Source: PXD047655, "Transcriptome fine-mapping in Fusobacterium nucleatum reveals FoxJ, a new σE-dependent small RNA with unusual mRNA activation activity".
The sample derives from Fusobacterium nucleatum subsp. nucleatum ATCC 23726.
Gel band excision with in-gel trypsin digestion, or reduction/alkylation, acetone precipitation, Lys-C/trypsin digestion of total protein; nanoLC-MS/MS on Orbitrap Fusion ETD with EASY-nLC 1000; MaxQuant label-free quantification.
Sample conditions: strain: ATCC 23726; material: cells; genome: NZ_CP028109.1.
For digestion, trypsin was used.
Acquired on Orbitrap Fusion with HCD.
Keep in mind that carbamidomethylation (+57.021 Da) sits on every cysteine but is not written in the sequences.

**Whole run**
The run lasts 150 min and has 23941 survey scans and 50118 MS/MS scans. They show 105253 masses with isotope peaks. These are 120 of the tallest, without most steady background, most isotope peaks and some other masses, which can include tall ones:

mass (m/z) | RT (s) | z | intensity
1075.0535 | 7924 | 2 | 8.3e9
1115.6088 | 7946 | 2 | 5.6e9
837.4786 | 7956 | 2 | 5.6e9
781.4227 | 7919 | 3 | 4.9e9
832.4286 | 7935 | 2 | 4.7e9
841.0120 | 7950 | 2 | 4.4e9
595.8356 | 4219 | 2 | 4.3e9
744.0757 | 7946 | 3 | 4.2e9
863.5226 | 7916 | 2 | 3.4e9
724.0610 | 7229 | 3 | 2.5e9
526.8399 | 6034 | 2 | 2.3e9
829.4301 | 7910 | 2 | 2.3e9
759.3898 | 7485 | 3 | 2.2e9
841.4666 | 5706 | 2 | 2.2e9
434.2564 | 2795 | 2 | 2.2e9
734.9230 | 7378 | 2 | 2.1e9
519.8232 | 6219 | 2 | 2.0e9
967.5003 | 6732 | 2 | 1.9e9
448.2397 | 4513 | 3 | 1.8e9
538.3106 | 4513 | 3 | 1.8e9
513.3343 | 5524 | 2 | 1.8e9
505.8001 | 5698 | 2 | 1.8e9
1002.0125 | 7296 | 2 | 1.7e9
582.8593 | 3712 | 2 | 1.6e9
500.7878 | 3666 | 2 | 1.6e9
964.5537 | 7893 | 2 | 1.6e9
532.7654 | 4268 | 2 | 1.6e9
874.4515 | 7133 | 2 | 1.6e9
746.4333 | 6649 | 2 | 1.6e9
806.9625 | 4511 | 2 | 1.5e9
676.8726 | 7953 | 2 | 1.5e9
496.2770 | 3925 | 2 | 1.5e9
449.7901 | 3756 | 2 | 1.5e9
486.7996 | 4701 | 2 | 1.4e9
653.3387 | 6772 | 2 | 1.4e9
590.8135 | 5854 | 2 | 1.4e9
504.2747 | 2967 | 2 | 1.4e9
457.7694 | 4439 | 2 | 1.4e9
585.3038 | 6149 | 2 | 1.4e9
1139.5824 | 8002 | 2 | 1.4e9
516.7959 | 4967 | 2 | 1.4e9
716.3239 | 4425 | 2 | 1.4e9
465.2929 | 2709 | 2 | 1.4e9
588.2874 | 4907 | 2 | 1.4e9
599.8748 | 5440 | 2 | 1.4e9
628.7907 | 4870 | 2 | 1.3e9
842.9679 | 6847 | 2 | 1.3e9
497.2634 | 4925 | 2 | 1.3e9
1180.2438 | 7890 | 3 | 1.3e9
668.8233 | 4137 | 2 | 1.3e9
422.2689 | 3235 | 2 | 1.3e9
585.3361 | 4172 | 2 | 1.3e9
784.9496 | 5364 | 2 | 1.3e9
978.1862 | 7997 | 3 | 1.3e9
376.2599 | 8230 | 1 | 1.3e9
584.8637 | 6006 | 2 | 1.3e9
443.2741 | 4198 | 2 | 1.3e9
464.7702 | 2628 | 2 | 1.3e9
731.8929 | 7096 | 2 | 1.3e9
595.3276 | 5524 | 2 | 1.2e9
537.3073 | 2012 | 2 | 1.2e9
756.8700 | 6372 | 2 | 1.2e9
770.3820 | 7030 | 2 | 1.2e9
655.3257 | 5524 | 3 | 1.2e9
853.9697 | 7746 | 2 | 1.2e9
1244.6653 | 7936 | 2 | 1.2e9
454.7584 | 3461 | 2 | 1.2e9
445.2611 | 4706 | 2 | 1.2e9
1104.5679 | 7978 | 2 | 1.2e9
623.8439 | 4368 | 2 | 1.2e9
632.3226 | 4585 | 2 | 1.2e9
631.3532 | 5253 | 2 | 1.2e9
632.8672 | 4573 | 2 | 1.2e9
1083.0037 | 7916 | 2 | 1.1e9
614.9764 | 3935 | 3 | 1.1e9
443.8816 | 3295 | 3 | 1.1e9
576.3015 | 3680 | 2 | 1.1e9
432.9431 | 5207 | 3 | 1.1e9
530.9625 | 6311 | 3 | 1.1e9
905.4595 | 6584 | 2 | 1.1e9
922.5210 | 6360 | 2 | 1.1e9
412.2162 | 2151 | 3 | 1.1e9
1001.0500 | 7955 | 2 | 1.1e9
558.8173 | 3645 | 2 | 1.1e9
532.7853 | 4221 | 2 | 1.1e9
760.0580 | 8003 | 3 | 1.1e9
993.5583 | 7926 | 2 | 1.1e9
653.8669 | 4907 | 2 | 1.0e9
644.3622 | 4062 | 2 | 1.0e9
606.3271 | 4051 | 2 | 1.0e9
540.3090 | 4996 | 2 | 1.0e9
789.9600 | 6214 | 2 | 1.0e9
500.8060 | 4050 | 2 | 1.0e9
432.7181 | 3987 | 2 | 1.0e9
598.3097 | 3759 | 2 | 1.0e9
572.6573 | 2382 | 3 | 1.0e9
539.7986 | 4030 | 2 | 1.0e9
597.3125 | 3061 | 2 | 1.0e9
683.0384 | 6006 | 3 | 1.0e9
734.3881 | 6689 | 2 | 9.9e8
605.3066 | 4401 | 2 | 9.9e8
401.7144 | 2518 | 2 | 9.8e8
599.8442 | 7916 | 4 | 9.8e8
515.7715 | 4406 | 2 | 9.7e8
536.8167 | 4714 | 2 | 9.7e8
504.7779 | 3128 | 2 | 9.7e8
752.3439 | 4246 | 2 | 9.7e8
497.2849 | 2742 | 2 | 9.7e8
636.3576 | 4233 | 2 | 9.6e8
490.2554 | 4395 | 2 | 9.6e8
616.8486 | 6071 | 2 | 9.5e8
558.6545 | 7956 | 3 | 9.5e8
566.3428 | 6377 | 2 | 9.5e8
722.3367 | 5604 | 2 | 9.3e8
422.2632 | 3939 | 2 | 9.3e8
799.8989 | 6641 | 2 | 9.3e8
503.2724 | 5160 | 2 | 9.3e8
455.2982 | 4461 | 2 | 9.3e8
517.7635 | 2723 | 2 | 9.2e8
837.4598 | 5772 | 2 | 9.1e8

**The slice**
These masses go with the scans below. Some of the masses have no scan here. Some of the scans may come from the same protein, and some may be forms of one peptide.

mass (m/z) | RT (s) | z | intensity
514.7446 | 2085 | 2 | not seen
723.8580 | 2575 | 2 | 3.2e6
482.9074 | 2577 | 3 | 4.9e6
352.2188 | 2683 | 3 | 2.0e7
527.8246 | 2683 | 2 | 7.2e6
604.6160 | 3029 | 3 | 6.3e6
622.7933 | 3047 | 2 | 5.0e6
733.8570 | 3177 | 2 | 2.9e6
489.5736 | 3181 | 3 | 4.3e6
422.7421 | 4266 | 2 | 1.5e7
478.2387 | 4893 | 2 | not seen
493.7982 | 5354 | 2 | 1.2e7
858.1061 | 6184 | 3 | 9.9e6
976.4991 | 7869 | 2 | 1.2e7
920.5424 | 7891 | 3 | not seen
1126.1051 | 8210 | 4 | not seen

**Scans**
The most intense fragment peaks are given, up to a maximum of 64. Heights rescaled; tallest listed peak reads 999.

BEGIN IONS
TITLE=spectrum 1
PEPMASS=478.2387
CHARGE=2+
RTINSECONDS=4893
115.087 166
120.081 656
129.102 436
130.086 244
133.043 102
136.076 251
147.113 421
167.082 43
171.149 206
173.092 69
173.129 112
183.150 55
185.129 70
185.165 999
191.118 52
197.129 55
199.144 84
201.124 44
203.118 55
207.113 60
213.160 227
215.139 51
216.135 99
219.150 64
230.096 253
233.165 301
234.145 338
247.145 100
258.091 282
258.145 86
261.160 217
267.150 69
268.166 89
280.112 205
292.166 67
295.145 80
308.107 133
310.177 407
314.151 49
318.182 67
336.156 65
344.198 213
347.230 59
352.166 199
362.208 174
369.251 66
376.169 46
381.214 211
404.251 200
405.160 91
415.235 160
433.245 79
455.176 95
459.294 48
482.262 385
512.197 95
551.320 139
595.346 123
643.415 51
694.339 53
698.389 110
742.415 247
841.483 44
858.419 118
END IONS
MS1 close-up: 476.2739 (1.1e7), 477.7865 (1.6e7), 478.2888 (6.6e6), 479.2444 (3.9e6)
Potential peptides:
* PCFFGLSK, probability 0.99
From: ABC transporter, ATP-binding protein (HMPREF0397_1685, D5REQ0)
Fragment ions: 120.081: immonium F, 129.102: y_1-H2O, 130.086: y_1-NH3, 133.043: immonium C(cam), 147.113: y_1, 216.135: y_2-H2O, 230.096: a_2, 234.145: y_2, 258.091: b_2, 258.145: GLS internal, 318.182: FGL internal, 347.230: y_3, 352.166: FFG internal, 404.251: y_4, 405.160: b_3, 455.176: CFF internal, 512.197: CFFG internal, 551.320: y_5, 698.389: y_6, 858.419: y_7

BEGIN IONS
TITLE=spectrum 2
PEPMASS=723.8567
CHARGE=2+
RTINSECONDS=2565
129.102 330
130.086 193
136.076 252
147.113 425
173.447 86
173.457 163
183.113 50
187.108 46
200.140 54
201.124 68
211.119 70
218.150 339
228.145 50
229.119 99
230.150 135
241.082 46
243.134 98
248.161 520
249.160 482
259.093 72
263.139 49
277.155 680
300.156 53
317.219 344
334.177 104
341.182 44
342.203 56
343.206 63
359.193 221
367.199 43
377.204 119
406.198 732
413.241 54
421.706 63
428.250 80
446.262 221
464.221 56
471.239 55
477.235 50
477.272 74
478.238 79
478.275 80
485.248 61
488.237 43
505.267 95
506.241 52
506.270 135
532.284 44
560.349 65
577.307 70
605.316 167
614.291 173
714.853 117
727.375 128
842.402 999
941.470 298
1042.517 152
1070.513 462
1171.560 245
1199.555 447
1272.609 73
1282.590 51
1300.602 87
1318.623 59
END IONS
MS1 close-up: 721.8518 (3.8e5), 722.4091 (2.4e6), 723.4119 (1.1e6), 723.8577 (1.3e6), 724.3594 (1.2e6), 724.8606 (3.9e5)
Potential peptides:
* ARQEELDVEETK, probability 0.50
* ARQEEIDVEETK, probability 0.50
These differ only by I and L, which have the same mass.
From: Lipoprotein (HMPREF0397_1641, D5REK6)
Fragment ions (best match): 129.102: y_1-H2O, 130.086: y_1-NH3, 147.113: y_1, 201.124: LD-CO internal, 211.119: b_2-NH3, 228.145: b_2, 229.119: LD internal, 230.150: y_2-H2O, 241.082: EE-H2O internal, 243.134: EL internal, 248.161: y_2, 259.093: EE internal, 359.193: y_3-H2O, 377.204: y_3, 421.706: b_7^2, 471.239: b_8^2, 485.248: b_4, 488.237: y_4-H2O, 605.316: y_5, 614.291: b_5, 714.853: p-H2O^2, 727.375: b_6, 842.402: b_7, 941.470: b_8, 1042.517: a_9, 1070.513: b_9, 1171.560: a_10, 1199.555: b_10, 1272.609: a_11, 1282.590: b_11-H2O, 1300.602: b_11

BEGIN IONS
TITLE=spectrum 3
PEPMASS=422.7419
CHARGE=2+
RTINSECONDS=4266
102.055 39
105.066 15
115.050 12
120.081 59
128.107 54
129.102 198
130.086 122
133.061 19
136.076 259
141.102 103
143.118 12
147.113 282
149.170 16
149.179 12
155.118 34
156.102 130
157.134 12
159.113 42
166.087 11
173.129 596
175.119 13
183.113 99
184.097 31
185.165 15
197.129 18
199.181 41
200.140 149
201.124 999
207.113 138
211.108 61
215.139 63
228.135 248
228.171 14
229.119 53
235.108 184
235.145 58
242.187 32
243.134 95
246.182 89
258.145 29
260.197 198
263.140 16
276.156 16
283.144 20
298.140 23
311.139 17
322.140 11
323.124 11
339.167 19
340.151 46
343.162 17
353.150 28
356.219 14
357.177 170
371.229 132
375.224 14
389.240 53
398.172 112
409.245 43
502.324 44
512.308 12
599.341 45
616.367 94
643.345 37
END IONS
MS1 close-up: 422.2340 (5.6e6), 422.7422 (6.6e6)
Potential peptides:
* DINLELK, probability 0.90
Fragment ions: 102.055: immonium E, 129.102: y_1-H2O, 130.086: y_1-NH3, 147.113: y_1, 201.124: a_2, 211.108: b_2-H2O, 229.119: b_2, 242.187: y_2-H2O, 260.197: y_2, 339.167: NLE-H2O internal, 343.162: b_3, 356.219: LEL internal, 357.177: NLE internal, 371.229: y_3-H2O, 389.240: y_3, 502.324: y_4, 599.341: y_5-NH3, 616.367: y_5

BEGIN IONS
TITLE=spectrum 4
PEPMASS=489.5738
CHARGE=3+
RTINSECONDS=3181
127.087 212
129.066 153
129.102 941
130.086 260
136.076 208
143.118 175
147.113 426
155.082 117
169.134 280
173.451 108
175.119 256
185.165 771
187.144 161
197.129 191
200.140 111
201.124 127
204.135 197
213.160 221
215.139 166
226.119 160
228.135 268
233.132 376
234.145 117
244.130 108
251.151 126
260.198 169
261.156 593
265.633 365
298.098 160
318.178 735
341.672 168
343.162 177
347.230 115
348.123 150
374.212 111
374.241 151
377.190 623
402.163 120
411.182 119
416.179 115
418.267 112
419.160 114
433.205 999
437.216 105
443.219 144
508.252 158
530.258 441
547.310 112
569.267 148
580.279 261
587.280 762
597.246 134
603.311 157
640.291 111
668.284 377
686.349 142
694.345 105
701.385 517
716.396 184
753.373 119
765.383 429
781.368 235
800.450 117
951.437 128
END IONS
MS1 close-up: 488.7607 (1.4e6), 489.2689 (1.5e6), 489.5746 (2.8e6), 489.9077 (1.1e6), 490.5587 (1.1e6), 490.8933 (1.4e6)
Potential peptides:
* AGEIHCLVGPN(+0.98)GGGK, probability 0.99
From: ABC transporter, ATP-binding protein (HMPREF0397_1685, D5REQ0)
Fragment ions: 129.066: b_2, 129.102: y_1-H2O, 130.086: y_1-NH3, 147.113: y_1, 204.135: y_2, 244.130: y_3-NH3, 261.156: y_3, 265.633: y_6^2, 318.178: y_4, 411.182: IHC internal, 416.179: y_5-NH3, 433.205: y_5, 437.216: GEIH internal, 508.252: b_5, 530.258: y_6, 587.280: y_7, 640.291: a_6, 668.284: b_6, 686.349: y_8, 753.373: a_7, 781.368: b_7

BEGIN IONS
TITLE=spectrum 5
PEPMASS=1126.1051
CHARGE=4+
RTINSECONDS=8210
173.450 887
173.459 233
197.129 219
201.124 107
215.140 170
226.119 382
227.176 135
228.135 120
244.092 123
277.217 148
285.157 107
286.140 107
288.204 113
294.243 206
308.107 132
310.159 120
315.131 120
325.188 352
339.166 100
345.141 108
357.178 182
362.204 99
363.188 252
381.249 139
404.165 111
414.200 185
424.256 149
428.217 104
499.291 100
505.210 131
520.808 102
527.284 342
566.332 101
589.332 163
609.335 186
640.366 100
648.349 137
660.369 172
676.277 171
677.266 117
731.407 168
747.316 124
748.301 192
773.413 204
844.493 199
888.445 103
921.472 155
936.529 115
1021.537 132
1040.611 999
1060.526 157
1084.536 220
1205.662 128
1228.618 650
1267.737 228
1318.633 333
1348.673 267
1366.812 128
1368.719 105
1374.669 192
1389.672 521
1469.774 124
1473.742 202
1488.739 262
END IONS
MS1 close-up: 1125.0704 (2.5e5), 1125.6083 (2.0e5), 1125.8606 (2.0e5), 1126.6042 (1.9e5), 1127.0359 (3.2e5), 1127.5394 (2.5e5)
Potential peptides: no peptide assigned

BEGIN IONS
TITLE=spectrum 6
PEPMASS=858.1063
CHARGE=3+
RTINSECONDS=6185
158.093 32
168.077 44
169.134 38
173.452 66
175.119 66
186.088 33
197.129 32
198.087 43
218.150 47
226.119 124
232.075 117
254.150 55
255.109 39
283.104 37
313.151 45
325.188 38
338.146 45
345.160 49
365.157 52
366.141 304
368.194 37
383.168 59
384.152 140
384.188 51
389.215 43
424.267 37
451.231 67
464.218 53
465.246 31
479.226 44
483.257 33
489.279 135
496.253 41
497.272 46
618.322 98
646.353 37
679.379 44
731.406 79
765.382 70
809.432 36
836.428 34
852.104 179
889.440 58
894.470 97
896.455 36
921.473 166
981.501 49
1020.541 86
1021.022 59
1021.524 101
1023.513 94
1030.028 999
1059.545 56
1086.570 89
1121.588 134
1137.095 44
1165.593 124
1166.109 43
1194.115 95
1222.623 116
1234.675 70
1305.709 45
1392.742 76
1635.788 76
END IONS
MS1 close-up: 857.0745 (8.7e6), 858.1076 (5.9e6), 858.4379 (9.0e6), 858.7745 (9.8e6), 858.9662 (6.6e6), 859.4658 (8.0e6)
Potential peptides:
* QGGGTIPGIRPGEETVEYLEGVASR, probability 0.99
From: Protein translocase subunit SecY (secY, D5RFA9)
Fragment ions: 158.093: a_2, 168.077: b_2-H2O, 175.119: y_1, 186.088: b_2, 283.104: b_4-NH3, 383.168: b_5-H2O, 384.152: b_5-NH3, 424.267: PGIR internal, 489.279: y_5, 496.253: b_6-H2O, 618.322: y_6, 731.406: y_7, 852.104: p-H2O^3, 894.470: y_8, 896.455: y_16^2, 981.501: y_18^2, 1021.022: y_19-H2O^2, 1021.524: y_19-NH3^2, 1023.513: y_9, 1030.028: y_19^2, 1086.570: y_20^2, 1137.095: y_21^2, 1194.115: y_23^2, 1222.623: y_24^2, 1635.788: y_15

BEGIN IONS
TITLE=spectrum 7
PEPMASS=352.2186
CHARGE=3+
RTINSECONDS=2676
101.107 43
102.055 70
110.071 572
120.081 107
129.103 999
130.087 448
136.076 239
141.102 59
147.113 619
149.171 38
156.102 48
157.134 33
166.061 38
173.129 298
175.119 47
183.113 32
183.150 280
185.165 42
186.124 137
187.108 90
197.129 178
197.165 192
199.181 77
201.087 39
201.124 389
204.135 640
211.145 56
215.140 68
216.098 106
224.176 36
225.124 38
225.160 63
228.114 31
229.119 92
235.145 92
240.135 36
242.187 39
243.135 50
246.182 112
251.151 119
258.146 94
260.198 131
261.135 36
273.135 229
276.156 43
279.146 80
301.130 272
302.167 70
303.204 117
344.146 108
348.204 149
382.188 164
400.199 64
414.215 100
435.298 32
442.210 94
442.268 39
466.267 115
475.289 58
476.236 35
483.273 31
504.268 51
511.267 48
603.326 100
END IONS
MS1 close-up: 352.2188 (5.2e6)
Potential peptides:
* KIPIHYVGK, probability 0.99
From: Protein translocase subunit SecY (secY, D5RFA9)
Fragment ions: 101.107: a_1, 110.071: immonium H, 129.103: y_1-H2O, 130.087: y_1-NH3, 136.076: immonium Y, 147.113: y_1, 186.124: y_2-H2O, 187.108: y_2-NH3, 204.135: y_2, 224.176: b_2-H2O, 225.124: y_4-NH3^2, 225.160: b_2-NH3, 242.187: b_2, 302.167: y_5^2, 303.204: y_3, 348.204: PIH internal, 400.199: HYV internal, 414.215: IHY internal, 435.298: b_4-NH3, 466.267: y_4, 511.267: PIHY internal, 603.326: y_5

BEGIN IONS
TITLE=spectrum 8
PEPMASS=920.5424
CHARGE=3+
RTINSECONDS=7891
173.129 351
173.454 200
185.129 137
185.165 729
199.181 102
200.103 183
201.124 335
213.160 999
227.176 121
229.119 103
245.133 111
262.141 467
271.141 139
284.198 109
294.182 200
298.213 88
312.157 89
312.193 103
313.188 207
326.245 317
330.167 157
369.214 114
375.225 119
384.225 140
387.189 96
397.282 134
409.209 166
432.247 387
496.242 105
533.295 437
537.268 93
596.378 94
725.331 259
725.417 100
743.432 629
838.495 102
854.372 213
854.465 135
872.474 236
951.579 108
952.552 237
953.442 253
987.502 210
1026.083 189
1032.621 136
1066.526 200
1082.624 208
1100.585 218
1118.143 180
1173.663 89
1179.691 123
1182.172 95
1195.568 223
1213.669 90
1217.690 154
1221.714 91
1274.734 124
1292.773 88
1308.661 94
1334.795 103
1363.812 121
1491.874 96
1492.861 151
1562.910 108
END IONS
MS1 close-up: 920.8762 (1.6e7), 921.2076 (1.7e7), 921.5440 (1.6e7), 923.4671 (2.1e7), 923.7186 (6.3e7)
Potential peptides:
* VLLAQALFPRPNLLILDEPLTGIDK, probability 0.99
From: ABC transporter, ATP-binding protein (HMPREF0397_1685, D5REQ0)
Fragment ions: 185.129: LA internal, 185.165: a_2, 199.181: LL-CO internal, 200.103: AQ internal, 201.124: LD-CO internal, 213.160: b_2, 227.176: LL internal, 229.119: LD internal, 262.141: y_2, 271.141: AQA internal, 294.182: PLT-H2O internal, 298.213: LLA internal, 312.193: PLT internal, 313.188: LAQ internal, 326.245: b_3, 369.214: PLTG internal, 375.225: y_3, 384.225: LAQA internal, 387.189: TGID internal, 397.282: b_4, 432.247: y_4, 533.295: y_5, 596.378: b_6, 725.417: y_7-H2O, 743.432: y_7, 854.465: y_8-H2O, 872.474: y_8, 952.552: y_17^2, 987.502: y_9, 1026.083: y_18^2, 1082.624: y_19^2, 1100.585: y_10, 1118.143: y_20^2, 1173.663: y_21-NH3^2, 1182.172: y_21^2, 1213.669: y_11, 1217.690: y_22^2

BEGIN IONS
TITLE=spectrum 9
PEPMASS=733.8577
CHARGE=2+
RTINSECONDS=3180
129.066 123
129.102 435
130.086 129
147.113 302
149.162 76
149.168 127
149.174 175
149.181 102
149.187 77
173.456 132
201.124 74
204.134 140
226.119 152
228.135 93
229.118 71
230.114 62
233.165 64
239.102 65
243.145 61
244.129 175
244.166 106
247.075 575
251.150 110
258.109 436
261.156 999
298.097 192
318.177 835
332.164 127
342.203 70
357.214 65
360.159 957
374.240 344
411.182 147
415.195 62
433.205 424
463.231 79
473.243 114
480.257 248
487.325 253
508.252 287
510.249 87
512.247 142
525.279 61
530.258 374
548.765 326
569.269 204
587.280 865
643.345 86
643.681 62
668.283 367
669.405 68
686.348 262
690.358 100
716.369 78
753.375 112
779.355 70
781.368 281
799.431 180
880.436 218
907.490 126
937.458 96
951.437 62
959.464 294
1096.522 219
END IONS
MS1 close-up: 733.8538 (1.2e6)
Same neutral mass as scan 4, at another charge and at about the same time. Shared peaks include scan 4's y_1, y_2, y_3, y_4, y_5, y_6, y_7 and y_8.
Potential peptides:
* AGEIHCLVGPN(+0.98)GGGK, probability 0.98
From: ABC transporter, ATP-binding protein (HMPREF0397_1685, D5REQ0)
Fragment ions: 129.066: b_2, 129.102: y_1-H2O, 130.086: y_1-NH3, 147.113: y_1, 204.134: y_2, 230.114: a_3, 243.145: y_3-H2O, 244.129: y_3-NH3, 251.150: IH internal, 258.109: b_3, 261.156: y_3, 298.097: HC internal, 318.177: y_4, 411.182: IHC internal, 433.205: y_5, 480.257: a_5, 508.252: b_5, 510.249: HCLV internal, 530.258: y_6, 548.765: y_11^2, 587.280: y_7, 668.283: b_6, 686.348: y_8, 753.375: a_7, 781.368: b_7, 799.431: y_9, 880.436: b_8, 937.458: b_9, 959.464: y_10, 1096.522: y_11

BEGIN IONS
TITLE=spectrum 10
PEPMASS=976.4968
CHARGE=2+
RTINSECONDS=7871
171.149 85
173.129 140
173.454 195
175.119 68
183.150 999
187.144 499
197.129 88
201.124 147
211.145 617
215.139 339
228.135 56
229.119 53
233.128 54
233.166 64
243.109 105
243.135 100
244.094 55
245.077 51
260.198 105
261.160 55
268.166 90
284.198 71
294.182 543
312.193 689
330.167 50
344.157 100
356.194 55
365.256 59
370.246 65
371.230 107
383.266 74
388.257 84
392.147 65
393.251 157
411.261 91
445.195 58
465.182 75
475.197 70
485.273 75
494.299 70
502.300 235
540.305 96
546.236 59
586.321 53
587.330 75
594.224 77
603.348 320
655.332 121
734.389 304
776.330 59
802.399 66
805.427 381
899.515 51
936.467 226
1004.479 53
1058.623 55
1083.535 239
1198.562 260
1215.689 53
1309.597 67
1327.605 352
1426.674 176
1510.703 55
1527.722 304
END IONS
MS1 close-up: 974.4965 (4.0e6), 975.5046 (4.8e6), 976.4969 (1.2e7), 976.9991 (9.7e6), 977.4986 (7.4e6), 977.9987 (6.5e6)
Potential peptides:
* TLPITVEDFMAMTNQIK, probability 0.99
From: ABC transporter, ATP-binding protein (HMPREF0397_1685, D5REQ0)
Fragment ions: 173.129: TV-CO internal, 183.150: LP-CO internal, 187.144: a_2, 197.129: b_2-H2O, 201.124: TV internal, 211.145: LP internal, 215.139: b_2, 229.119: VE internal, 243.109: NQ internal, 245.077: ED internal, 260.198: y_2, 284.198: a_3, 294.182: b_3-H2O, 312.193: b_3, 330.167: TVE internal, 344.157: TNQ internal, 356.194: NQI internal, 370.246: y_3-H2O, 371.230: y_3-NH3, 388.257: y_3, 392.147: EDF internal, 411.261: PITV internal, 445.195: TVED internal, 465.182: DFMA internal, 475.197: MTNQ internal, 485.273: y_4-NH3, 502.300: y_4, 540.305: PITVE internal, 586.321: y_5-NH3, 603.348: y_5, 655.332: PITVED internal, 734.389: y_6, 805.427: y_7, 936.467: y_8, 1083.535: y_9, 1198.562: y_10, 1309.597: y_11-H2O, 1327.605: y_11, 1426.674: y_12, 1510.703: y_13-NH3, 1527.722: y_13

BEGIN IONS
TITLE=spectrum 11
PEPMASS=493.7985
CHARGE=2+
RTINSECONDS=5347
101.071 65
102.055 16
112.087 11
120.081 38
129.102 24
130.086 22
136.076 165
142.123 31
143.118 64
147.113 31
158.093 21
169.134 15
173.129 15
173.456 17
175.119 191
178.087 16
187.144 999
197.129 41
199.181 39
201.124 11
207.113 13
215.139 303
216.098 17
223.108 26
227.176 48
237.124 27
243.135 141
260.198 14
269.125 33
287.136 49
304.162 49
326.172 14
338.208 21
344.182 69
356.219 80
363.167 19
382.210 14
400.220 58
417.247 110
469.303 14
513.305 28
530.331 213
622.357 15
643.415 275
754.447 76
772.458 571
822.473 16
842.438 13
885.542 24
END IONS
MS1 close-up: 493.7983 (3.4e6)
Potential peptides:
* TLEILLER, probability 0.99
From: Small ribosomal subunit biogenesis GTPase RsgA (rsgA, Q8R685)
Fragment ions: 102.055: immonium E, 112.087: immonium R-NH3, 158.093: y_1-NH3, 175.119: y_1, 187.144: a_2, 197.129: b_2-H2O, 199.181: IL-CO internal, 215.139: b_2, 227.176: IL internal, 243.135: LE internal, 287.136: y_2-NH3, 304.162: y_2, 326.172: b_3-H2O, 338.208: LEI-H2O internal, 344.182: b_3, 356.219: LEI internal, 400.220: y_3-NH3, 417.247: y_3, 469.303: LEIL internal, 513.305: y_4-NH3, 530.331: y_4, 643.415: y_5, 754.447: y_6-H2O, 772.458: y_6, 885.542: y_7

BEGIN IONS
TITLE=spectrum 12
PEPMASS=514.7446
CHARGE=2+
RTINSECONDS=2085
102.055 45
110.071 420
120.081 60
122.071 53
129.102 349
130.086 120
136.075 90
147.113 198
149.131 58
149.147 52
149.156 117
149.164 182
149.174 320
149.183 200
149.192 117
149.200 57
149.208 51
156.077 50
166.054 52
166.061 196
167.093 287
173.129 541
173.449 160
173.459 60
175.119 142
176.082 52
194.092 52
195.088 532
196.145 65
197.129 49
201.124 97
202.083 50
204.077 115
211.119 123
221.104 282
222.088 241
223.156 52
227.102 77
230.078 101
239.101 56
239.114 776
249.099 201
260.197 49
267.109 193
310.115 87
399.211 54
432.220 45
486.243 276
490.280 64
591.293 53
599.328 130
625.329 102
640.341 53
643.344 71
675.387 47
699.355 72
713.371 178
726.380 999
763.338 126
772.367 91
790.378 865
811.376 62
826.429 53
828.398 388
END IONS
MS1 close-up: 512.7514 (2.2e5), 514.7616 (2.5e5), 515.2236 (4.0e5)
Potential peptides: no reliable match

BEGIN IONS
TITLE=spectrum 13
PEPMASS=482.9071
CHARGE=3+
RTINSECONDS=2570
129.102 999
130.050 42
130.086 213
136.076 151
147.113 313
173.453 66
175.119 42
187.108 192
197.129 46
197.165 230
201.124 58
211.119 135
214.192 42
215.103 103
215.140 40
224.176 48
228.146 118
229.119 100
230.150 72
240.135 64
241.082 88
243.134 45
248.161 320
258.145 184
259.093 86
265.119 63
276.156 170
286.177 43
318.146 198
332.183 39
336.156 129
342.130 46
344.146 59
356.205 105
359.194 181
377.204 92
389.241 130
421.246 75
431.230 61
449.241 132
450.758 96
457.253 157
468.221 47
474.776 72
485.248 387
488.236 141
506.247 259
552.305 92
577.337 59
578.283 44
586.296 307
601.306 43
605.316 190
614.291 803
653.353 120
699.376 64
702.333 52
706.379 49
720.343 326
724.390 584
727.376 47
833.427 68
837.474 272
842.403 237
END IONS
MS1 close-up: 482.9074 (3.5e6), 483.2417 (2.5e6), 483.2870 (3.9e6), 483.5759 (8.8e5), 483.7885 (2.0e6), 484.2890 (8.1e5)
Potential peptides:
* ARQEELDVEETK, probability 0.50
* ARQEEIDVEETK, probability 0.50
These differ only by I and L, which have the same mass.
From: Lipoprotein (HMPREF0397_1641, D5REK6)
Fragment ions (best match): 129.102: y_1-H2O, 130.086: y_1-NH3, 147.113: y_1, 187.108: DV-CO internal, 201.124: LD-CO internal, 211.119: b_2-NH3, 215.103: DV internal, 215.140: EL-CO internal, 228.146: b_2, 229.119: LD internal, 230.150: y_2-H2O, 241.082: EE-H2O internal, 243.134: EL internal, 248.161: y_2, 259.093: EE internal, 344.146: DVE internal, 356.205: b_3, 359.194: y_3-H2O, 377.204: y_3, 457.253: a_4, 468.221: b_4-NH3, 485.248: b_4, 488.236: y_4-H2O, 506.247: y_4, 586.296: a_5, 605.316: y_5, 614.291: b_5, 699.376: a_6, 702.333: y_6-H2O, 720.343: y_6, 727.376: b_6, 833.427: y_7, 842.403: b_7
Likely co-fragmented peptide: KIATYIEK [z=2] - 276.156: y_2, 389.241: y_3, 552.305: y_4, 577.337: b_5, 653.353: y_5, 724.390: y_6, 837.474: y_7

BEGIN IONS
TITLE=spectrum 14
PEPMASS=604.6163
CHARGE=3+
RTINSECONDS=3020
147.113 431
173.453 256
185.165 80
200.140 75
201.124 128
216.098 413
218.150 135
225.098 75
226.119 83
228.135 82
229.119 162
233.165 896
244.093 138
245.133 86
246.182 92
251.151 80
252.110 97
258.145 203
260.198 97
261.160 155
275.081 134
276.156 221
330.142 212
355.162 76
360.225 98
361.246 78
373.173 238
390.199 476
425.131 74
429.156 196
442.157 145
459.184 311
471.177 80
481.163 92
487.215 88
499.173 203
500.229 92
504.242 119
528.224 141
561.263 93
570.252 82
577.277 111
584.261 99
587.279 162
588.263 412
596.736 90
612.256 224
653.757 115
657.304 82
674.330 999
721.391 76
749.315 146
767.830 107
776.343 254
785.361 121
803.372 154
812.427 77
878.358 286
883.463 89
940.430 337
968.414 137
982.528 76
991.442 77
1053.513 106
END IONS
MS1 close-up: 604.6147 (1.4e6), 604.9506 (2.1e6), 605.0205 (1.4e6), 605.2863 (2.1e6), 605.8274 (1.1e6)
Potential peptides:
* FLNCSHIHEPGCNVK, probability 0.99
From: Small ribosomal subunit biogenesis GTPase RsgA (rsgA, Q8R685)
Fragment ions: 147.113: y_1, 233.165: a_2, 246.182: y_2, 261.160: b_2, 360.225: y_3, 429.156: PGCN internal, 499.173: NCSH internal, 528.224: PGCNV internal, 577.277: y_5, 587.279: y_10-NH3^2, 657.304: y_6-NH3, 674.330: y_6, 767.830: y_13-NH3^2, 776.343: y_13^2, 785.361: y_7-H2O, 803.372: y_7, 940.430: y_8, 1053.513: y_9

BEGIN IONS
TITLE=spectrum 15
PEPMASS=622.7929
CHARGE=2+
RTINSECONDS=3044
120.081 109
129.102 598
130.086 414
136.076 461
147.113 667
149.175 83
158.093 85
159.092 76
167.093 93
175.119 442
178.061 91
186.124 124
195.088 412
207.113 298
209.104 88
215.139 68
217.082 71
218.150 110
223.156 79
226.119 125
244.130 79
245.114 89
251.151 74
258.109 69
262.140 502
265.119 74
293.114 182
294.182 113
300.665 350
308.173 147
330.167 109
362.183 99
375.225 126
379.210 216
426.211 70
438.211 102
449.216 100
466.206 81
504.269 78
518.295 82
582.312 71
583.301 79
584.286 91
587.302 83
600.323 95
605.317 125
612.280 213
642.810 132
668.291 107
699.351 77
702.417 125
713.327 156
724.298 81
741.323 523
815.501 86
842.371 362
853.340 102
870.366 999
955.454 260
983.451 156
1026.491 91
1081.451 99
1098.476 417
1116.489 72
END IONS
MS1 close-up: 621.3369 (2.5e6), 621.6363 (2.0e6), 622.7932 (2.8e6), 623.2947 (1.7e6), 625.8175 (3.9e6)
Potential peptides:
* REYYEELDK, probability 0.99
From: Lipoprotein (HMPREF0397_1641, D5REK6)
Fragment ions: 129.102: y_1-H2O, 130.086: y_1-NH3, 136.076: immonium Y, 147.113: y_1, 244.130: y_2-H2O, 245.114: y_2-NH3, 262.140: y_2, 265.119: EY-CO internal, 293.114: EY internal, 375.225: y_3, 449.216: b_3, 504.269: y_4, 584.286: a_4, 612.280: b_4, 713.327: a_5, 724.298: b_5-NH3, 741.323: b_5, 842.371: a_6, 853.340: b_6-NH3, 870.366: b_6, 955.454: a_7, 983.451: b_7, 1081.451: b_8-NH3, 1098.476: b_8

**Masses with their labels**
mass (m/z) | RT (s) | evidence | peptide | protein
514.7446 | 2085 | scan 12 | no label | -
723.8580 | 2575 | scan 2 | ARQEELDVEETK (I or L uncertain) | Lipoprotein (D5REK6)
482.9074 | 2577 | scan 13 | ARQEELDVEETK (I or L uncertain) | Lipoprotein (D5REK6)
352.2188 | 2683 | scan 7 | KIPIHYVGK | secY
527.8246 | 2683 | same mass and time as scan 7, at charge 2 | KIPIHYVGK | secY
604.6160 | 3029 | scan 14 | FLNCSHIHEPGCNVK | rsgA
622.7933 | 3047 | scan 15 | REYYEELDK | Lipoprotein (D5REK6)
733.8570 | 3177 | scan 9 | AGEIHCLVGPN(+0.98)GGGK | ABC transporter, ATP-binding protein (D5REQ0)
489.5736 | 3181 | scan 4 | AGEIHCLVGPN(+0.98)GGGK | ABC transporter, ATP-binding protein (D5REQ0)
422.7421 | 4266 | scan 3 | DINLELK | -
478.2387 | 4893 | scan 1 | PCFFGLSK | ABC transporter, ATP-binding protein (D5REQ0)
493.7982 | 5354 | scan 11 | TLEILLER | rsgA
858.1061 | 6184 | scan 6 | QGGGTIPGIRPGEETVEYLEGVASR | secY
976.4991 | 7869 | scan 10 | TLPITVEDFMAMTNQIK | ABC transporter, ATP-binding protein (D5REQ0)
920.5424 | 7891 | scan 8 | VLLAQALFPRPNLLILDEPLTGIDK | ABC transporter, ATP-binding protein (D5REQ0)
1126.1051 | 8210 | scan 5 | no label | -

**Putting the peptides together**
- Scans 1, 4, 8, 9 and 10: 4 peptides of ABC transporter, ATP-binding protein (HMPREF0397_1685, D5REQ0). These scans cover residues 30-44, 83-107 and 141-165 of its 229 residues.
- Scans 2, 13 and 15: 2 peptides of Lipoprotein (HMPREF0397_1641, D5REK6). These scans cover residues 42-50 and 105-116 of its 130 residues.
- Scans 6 and 7: 2 peptides of Protein translocase subunit SecY (secY, D5RFA9). These scans cover residues 238-246 and 341-365 of its 426 residues.
- Scans 11 and 14: 2 peptides of Small ribosomal subunit biogenesis GTPase RsgA (rsgA, Q8R685). These scans cover residues 243-257 and 276-283 of its 285 residues.